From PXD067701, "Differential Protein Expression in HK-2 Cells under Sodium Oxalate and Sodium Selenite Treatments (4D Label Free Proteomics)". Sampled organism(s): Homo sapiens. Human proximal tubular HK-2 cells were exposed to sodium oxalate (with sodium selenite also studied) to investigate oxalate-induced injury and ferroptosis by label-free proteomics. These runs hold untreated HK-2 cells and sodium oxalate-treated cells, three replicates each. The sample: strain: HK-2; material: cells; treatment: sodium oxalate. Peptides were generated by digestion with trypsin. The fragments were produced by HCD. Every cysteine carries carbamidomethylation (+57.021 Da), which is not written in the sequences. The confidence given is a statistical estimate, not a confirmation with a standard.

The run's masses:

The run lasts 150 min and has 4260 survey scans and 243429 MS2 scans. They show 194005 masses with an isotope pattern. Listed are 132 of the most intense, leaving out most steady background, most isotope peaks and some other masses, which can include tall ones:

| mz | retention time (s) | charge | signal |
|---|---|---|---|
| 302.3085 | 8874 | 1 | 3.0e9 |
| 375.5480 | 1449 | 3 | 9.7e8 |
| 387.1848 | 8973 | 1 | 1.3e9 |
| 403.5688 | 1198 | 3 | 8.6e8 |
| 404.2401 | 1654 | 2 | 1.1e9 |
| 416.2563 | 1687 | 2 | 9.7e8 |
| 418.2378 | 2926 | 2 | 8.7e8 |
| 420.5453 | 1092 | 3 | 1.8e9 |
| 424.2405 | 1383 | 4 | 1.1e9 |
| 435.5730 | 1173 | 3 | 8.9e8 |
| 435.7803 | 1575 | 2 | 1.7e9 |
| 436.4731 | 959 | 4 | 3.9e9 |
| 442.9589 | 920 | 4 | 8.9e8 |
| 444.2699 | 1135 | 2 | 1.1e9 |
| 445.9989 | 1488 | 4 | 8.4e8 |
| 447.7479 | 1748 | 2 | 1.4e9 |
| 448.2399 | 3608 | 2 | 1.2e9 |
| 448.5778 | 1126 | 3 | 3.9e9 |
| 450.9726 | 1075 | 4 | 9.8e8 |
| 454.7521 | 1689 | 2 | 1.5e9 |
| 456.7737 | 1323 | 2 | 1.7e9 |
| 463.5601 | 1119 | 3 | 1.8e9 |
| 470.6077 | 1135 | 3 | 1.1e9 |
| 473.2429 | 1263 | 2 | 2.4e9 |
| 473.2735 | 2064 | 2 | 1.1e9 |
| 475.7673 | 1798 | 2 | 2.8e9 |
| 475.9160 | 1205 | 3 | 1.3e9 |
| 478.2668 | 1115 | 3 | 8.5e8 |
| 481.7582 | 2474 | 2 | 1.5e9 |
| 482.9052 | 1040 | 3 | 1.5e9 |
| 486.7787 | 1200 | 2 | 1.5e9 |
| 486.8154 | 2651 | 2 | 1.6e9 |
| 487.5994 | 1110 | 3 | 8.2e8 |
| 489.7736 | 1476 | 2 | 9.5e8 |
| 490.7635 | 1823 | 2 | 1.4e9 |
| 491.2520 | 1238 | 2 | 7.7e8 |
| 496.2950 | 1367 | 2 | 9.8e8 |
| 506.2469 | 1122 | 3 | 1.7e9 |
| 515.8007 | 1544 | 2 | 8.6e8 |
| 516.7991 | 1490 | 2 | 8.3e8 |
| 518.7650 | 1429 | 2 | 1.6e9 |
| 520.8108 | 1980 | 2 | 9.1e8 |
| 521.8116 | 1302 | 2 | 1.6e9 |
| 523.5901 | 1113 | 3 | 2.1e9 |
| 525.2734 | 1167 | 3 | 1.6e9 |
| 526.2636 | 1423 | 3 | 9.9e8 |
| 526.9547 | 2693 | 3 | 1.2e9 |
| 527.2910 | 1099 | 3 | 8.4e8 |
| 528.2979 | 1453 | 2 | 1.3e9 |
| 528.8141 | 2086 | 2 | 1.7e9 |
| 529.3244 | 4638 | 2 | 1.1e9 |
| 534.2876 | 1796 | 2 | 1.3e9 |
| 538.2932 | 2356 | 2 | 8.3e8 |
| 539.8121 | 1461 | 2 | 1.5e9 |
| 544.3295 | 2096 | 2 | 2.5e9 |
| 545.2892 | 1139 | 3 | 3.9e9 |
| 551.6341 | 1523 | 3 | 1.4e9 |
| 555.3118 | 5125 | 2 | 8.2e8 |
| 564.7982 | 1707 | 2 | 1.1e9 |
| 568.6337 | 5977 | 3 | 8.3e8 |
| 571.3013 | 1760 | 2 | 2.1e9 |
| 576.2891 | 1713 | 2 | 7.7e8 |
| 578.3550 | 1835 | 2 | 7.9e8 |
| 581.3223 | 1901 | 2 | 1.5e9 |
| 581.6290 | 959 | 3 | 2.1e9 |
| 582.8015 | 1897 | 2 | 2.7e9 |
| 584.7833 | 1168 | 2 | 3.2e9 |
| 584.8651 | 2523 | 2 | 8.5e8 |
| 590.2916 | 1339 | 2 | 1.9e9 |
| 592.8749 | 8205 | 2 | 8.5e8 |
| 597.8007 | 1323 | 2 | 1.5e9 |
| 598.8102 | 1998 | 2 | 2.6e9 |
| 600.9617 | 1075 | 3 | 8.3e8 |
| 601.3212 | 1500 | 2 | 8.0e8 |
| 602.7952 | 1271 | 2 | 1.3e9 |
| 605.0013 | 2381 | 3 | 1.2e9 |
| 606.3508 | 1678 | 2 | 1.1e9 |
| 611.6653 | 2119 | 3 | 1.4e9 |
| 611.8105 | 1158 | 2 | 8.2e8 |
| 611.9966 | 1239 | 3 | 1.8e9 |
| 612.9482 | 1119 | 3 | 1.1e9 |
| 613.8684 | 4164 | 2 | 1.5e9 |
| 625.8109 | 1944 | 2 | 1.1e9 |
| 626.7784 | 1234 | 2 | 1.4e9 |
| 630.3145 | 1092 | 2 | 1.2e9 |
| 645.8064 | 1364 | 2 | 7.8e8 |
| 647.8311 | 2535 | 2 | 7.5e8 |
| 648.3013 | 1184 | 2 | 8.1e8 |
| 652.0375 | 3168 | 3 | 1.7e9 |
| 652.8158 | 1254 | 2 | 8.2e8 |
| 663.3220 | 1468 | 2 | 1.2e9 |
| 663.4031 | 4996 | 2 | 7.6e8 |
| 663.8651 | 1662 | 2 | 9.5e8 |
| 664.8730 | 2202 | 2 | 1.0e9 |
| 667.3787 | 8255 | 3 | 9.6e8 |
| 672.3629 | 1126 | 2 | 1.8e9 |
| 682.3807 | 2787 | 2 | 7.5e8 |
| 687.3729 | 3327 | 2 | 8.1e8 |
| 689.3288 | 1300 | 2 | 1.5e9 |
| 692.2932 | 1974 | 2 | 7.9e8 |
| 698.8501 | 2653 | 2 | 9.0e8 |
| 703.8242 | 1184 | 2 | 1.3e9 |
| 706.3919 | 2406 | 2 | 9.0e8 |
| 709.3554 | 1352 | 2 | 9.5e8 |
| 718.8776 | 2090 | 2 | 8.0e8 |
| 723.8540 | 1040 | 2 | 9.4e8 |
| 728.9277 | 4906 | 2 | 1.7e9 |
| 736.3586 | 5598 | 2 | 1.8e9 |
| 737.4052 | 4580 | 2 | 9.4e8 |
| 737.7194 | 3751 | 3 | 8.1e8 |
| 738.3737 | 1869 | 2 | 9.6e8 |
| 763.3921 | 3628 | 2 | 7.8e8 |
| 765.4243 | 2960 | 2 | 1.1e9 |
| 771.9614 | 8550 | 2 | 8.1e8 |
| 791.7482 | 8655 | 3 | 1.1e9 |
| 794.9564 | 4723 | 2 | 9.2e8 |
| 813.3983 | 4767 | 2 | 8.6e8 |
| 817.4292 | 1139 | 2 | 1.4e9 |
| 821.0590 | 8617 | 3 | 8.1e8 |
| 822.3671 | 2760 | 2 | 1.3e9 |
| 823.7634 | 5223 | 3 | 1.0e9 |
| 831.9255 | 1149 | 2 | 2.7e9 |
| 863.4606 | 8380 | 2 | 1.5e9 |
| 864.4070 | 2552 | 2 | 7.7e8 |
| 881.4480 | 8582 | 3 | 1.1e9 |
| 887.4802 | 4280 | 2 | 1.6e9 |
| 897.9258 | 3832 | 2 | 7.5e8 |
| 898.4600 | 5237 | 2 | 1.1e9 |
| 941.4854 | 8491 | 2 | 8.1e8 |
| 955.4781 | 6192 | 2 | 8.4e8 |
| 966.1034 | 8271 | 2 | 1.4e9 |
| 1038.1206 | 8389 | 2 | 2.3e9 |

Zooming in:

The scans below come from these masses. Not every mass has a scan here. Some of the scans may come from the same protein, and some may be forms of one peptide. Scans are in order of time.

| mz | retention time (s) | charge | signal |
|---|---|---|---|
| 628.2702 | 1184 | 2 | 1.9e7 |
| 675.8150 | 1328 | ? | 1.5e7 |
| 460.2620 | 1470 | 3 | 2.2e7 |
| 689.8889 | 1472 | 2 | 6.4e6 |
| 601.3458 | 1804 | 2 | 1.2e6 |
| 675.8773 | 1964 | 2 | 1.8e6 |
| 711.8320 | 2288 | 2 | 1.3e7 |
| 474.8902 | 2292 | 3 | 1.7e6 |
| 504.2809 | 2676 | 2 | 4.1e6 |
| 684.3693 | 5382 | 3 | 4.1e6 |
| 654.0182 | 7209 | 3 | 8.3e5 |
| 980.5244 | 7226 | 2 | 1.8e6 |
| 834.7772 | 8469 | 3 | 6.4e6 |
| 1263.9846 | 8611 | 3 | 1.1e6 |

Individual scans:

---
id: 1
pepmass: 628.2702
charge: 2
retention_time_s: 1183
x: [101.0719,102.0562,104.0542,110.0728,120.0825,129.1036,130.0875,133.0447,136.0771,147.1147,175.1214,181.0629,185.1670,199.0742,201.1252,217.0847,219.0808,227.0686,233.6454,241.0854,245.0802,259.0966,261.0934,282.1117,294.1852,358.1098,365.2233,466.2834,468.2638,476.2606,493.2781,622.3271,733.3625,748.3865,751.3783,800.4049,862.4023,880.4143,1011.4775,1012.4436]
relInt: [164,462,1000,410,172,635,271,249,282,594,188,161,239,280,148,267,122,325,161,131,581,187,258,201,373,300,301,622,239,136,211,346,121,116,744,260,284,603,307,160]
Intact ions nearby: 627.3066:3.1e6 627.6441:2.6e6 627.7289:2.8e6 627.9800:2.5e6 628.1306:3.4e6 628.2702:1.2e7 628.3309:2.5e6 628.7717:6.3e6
Matches:
1) EDMEEEQAFK (almost certain, 99%)
Protein: Heterogeneous nuclear ribonucleoprotein K (HNRNPK, P61978)
Identified fragments:
ion	m/z
Imm-M	104.0542
y6+	751.3783
y1-H2O+	129.1036
y7+	880.4143
y1+	147.1147
b2+	245.0802
a1+	102.0562
y2+	294.1852
y5+	622.3271
b2-H2O+	227.0686
y3+	365.2233
b3-H2O+	358.1098
y7-H2O+	862.4023
y1-NH3+	130.0875
a2+	217.0847
internal ME	261.0934
y4+	493.2781
internal EE	259.0966
Imm-F	120.0825
Imm-Q	101.0719
y4-NH3+	476.2606
internal EE-H2O	241.0854
y6-H2O+	733.3625

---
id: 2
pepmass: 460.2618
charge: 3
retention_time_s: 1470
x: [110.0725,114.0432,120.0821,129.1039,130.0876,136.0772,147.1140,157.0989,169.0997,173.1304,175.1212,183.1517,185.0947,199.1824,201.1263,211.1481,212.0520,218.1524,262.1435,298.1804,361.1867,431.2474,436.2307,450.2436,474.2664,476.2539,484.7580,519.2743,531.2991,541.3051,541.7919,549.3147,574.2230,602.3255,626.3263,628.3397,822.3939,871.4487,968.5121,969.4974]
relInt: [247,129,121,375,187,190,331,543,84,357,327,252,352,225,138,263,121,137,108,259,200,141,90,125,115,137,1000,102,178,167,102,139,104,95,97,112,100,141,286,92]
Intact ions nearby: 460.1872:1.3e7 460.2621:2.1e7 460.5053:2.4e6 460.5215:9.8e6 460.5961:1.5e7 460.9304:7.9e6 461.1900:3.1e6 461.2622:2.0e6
Matches:
1) SPLLPANHVTMAK (almost certain, 99%)
Protein: Isoleucine--tRNA ligase, mitochondrial (IARS2, Q9NSE4)
Identified fragments:
ion	m/z
y9++	484.7580
a2+	157.0989
y1-H2O+	129.1039
b2+	185.0947
y1+	147.1140
y9+	968.5121
internal PL	211.1481
b3+	298.1804
internal PL-CO	183.1517
Imm-H	110.0725
y1-NH3+	130.0876
y5-H2O+	531.2991
y10++	541.3051
y8+	871.4487
y12+++	431.2474
y5+	549.3147
y2-NH3+	201.1263
y2+	218.1524
y4+	450.2436
internal PANHV	519.2743
y8++	436.2307
internal PA	169.0997

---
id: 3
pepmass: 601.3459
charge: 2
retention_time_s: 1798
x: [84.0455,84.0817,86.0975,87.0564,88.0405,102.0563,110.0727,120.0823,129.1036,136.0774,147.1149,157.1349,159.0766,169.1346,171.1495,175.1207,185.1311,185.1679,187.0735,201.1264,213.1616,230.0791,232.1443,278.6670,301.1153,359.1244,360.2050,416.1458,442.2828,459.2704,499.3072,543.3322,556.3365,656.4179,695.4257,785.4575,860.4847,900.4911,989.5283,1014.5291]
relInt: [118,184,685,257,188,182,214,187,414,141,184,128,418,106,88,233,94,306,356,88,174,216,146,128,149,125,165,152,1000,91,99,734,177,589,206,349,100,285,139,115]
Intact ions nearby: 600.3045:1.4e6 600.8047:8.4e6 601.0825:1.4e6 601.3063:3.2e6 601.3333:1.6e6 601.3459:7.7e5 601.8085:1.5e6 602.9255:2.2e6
Matches:
1) VLEEGTDVVIK (about even, 45%)
Protein: Isoleucine--tRNA ligase, mitochondrial (IARS2, Q9NSE4), if the peptide is right
Identified fragments:
ion	m/z
Imm-L/I	86.0975
y1-H2O+	129.1036
a2+	185.1679
Imm-D	88.0405
y1+	147.1149
Imm-K-NH3	84.0817
Imm-E	102.0563
y5-NH3+	556.3365
b2+	213.1616
y9+	989.5283
y5-NH3++	278.6670
Imm-E-H2O	84.0455
y8+	860.4847

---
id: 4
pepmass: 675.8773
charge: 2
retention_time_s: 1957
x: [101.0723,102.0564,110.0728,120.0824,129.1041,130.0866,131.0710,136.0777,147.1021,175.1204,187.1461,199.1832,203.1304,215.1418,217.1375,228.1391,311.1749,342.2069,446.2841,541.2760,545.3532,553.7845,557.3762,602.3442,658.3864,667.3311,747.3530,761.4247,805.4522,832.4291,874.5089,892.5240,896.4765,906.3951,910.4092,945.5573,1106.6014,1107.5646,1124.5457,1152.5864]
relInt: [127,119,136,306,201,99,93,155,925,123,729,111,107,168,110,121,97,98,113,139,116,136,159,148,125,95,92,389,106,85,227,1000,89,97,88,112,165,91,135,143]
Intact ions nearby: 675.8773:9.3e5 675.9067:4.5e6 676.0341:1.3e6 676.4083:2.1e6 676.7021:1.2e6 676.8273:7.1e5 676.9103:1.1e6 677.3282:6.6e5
Matches:
1) FPSTLQTGTGTLK (more likely than not, 65%)
Protein: Puromycin-sensitive aminopeptidase (NPEPPS, P55786) (or a close relative), if the peptide is right
Identified fragments:
ion	m/z
Imm-F	120.0824
y11+	1106.6014
y12++	602.3442
Imm-Q	101.0723
a2+	217.1375
y8+	805.4522
y1-NH3+	130.0866
b8+	832.4291

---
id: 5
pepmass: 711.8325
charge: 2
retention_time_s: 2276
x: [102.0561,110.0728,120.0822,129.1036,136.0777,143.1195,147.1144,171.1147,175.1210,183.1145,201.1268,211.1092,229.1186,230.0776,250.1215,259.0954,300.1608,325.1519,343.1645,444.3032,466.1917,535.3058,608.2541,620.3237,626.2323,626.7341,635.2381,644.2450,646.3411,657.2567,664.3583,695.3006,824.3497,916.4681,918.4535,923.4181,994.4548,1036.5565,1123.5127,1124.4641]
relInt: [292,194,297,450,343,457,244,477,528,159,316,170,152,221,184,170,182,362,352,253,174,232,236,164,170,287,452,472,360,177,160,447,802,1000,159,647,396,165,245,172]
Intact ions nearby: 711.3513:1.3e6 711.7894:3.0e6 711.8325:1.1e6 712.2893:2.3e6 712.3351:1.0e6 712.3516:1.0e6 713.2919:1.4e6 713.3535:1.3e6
Matches:
1) GLEEAVESACAMR (almost certain, 99%)
Protein: Isoleucine--tRNA ligase, mitochondrial (IARS2, Q9NSE4)
Identified fragments:
ion	m/z
y7+	824.3497
y8+	923.4181
y1+	175.1210
b2+	171.1147
a2+	143.1195
y6+	695.3006
y9+	994.4548
Imm-E	102.0561
b3+	300.1608

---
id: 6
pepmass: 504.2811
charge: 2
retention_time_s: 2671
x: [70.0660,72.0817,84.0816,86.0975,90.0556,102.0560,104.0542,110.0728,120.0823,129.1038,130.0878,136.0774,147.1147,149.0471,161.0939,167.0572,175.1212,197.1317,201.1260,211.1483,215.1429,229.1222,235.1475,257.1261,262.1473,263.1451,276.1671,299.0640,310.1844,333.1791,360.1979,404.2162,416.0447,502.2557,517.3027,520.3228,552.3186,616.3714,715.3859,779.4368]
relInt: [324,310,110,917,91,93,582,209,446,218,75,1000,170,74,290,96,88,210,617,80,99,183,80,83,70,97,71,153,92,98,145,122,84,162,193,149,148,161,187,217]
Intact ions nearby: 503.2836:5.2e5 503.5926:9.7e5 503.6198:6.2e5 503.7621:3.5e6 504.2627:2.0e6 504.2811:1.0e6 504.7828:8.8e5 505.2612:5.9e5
Matches:
1) DLYVLAADK (almost certain, 98%)
Protein: Isoleucine--tRNA ligase, mitochondrial (IARS2, Q9NSE4)
Identified fragments:
ion	m/z
Imm-Y	136.0774
Imm-L/I	86.0975
a2+	201.1260
Imm-V	72.0817
y1-H2O+	129.1038
y7+	779.4368
y5+	517.3027
b2+	229.1222
y1+	147.1147
y6+	616.3714
y4+	404.2162
Imm-K-NH3	84.0816
y3+	333.1791
y1-NH3+	130.0878

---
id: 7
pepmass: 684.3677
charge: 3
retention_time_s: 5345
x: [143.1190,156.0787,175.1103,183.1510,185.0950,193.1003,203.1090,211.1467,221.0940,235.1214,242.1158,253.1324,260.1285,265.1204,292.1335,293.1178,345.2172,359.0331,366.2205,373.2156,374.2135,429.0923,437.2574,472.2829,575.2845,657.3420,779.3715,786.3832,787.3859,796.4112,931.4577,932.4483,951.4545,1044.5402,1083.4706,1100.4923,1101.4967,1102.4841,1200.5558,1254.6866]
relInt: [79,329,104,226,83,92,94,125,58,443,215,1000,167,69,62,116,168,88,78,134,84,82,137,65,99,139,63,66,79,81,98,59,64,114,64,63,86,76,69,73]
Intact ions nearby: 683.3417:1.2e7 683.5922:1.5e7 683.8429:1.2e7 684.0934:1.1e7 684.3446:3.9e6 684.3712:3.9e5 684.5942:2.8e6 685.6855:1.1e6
Matches:
1) PSNIGQAQPIIDQLAEEAR at M+1 (highly likely, 85%)
Protein: Poly(U)-binding-splicing factor PUF60 (PUF60, Q9UHX1)
Identified fragments:
ion	m/z
y9+	1044.5402
y5+	575.2845
y8+	931.4577
b2+	185.0950
b8+	796.4112
y11+	1254.6866
b8-NH3+	779.3715

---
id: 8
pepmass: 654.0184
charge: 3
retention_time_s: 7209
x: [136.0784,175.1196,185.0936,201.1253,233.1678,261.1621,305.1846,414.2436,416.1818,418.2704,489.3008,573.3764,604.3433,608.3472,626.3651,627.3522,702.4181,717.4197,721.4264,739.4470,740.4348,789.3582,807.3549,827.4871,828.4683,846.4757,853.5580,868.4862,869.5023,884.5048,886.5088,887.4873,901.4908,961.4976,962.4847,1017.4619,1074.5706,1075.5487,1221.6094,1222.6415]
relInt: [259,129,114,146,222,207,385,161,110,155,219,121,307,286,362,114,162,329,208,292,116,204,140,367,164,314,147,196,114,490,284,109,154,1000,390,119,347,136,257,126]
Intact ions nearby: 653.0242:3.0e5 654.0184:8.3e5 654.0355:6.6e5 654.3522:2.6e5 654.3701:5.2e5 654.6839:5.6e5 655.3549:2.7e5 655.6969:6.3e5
Matches:
1) DSNVFTEVAIGPSVLNAAR (about even, 60%)
Protein: Isoleucine--tRNA ligase, mitochondrial (IARS2, Q9NSE4), if the peptide is right
Identified fragments:
ion	m/z
y9+	884.5048
y8+	827.4871
y6-NH3+	626.3651
y8++	414.2436
y1+	175.1196
b4+	416.1818

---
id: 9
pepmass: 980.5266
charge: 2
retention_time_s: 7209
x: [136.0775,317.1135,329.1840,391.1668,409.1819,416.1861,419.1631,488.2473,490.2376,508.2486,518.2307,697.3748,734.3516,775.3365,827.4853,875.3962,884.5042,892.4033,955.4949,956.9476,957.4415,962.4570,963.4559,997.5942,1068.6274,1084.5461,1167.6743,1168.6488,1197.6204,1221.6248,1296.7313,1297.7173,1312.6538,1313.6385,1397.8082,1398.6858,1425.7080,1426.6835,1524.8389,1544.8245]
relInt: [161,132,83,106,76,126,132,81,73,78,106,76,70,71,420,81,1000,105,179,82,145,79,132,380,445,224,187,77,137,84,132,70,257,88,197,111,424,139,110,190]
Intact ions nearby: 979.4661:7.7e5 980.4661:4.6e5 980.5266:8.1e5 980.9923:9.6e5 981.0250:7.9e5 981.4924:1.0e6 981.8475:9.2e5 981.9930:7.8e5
Matches:
1) DSNVFTEVAIGPSVLNAAR (highly likely, 90%)
Protein: Isoleucine--tRNA ligase, mitochondrial (IARS2, Q9NSE4)
Identified fragments:
ion	m/z
y9+	884.5042
y11+	1068.6274
y8+	827.4853
y10+	997.5942
y14+	1397.8082
y15+	1544.8245
y12+	1167.6743
b9+	963.4559
y13+	1296.7313
b3+	317.1135
b4+	416.1861
b14-H2O+	1398.6858
b8+	892.4033
b8-NH3+	875.3962
b7-H2O+	775.3365

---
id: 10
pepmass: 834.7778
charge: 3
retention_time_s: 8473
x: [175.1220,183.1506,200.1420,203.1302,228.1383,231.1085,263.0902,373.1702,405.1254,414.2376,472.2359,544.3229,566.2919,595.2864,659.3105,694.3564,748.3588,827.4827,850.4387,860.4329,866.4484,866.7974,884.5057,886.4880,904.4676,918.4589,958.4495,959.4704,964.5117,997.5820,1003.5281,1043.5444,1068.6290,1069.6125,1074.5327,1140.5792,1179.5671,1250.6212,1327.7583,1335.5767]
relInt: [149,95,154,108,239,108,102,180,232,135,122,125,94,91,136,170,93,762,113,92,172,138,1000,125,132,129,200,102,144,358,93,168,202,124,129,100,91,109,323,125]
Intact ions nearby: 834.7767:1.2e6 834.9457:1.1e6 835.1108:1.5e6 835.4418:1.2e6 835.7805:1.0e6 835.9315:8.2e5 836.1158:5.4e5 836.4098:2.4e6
Compared with scan 9, the neutral mass is about 542.27 Da heavier. Recurring here: that scan's y8+, y9+, y10+ and y11+. Moved by the same mass: scan 9's b4+ to 958.4495 (b8+ here).
Matches:
1) WWVADSNVFTEVAIGPSVLNAAR (highly likely, 90%)
Protein: Isoleucine--tRNA ligase, mitochondrial (IARS2, Q9NSE4)
Identified fragments:
ion	m/z
y9+	884.5057
y8+	827.4827
y10+	997.5820
internal LN	228.1383
y11+	1068.6290
b8+	958.4495
b2+	373.1702
internal LN-CO	200.1420
y1+	175.1220
y8++	414.2376
b11+	1335.5767
y5+	544.3229
b3+	472.2359

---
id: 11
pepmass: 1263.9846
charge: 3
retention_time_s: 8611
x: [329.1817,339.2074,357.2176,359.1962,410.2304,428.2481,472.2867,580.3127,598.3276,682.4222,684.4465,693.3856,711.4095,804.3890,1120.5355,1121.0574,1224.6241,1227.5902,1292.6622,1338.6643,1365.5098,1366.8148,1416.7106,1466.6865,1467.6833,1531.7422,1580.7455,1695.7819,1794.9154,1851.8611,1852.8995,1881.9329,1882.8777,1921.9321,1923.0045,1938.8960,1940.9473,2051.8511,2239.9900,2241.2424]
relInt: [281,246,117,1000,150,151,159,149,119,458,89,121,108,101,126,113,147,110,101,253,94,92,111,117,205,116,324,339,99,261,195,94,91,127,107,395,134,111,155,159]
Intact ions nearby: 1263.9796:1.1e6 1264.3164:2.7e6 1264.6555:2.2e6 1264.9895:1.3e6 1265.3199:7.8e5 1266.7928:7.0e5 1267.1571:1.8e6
Matches:
1) VASVASTLETTFETISTLSGVDLENGTCSHPLIPDK (highly likely, 90%)
Protein: Isoleucine--tRNA ligase, mitochondrial (IARS2, Q9NSE4)
Identified fragments:
ion	m/z
y3+	359.1962
y6+	682.4222
y18+	1938.8960
y15+	1695.7819
y14+	1580.7455
internal ASVA	329.1817
y17+	1851.8611
y12+	1338.6643
b4-H2O+	339.2074
y13+	1467.6833
b5+	428.2481
y7++	410.2304
y11+	1224.6241
y18-NH3+	1921.9321
y21++	1120.5355
b7-H2O+	598.3276
b4+	357.2176
y27++	1466.6865
y23++	1227.5902
b8-H2O+	711.4095

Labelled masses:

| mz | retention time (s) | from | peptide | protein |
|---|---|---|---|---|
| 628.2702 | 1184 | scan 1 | EDMEEEQAFK | HNRNPK |
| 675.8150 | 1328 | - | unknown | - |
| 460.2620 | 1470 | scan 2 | SPLLPANHVTMAK | IARS2 |
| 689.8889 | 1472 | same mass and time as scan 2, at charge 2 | SPLLPANHVTMAK | IARS2 |
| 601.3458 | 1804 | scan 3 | VLEEGTDVVIK (only a guess) | IARS2, if the peptide is right |
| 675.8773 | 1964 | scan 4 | FPSTLQTGTGTLK (uncertain) | NPEPPS (or a close relative), if the peptide is right |
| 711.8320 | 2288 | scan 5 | GLEEAVESACAMR | IARS2 |
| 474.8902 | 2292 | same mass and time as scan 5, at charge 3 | GLEEAVESACAMR | IARS2 |
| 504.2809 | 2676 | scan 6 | DLYVLAADK | IARS2 |
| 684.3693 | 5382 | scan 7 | PSNIGQAQPIIDQLAEEAR at M+1 | PUF60 |
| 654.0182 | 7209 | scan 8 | DSNVFTEVAIGPSVLNAAR (uncertain) | IARS2, if the peptide is right |
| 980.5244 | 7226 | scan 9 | DSNVFTEVAIGPSVLNAAR | IARS2 |
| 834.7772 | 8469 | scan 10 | WWVADSNVFTEVAIGPSVLNAAR | IARS2 |
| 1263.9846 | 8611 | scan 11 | VASVASTLETTFETISTLSGVDLENGTCSHPLIPDK | IARS2 |

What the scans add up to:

- Scans 2, 5, 6, 9, 10 and 11: 6 peptides of Isoleucine--tRNA ligase, mitochondrial (IARS2, Q9NSE4). These scans cover residues 328-372, 374-386, 698-720 and 874-886 of its 1012 residues. Scans 3 and 8 may belong here too.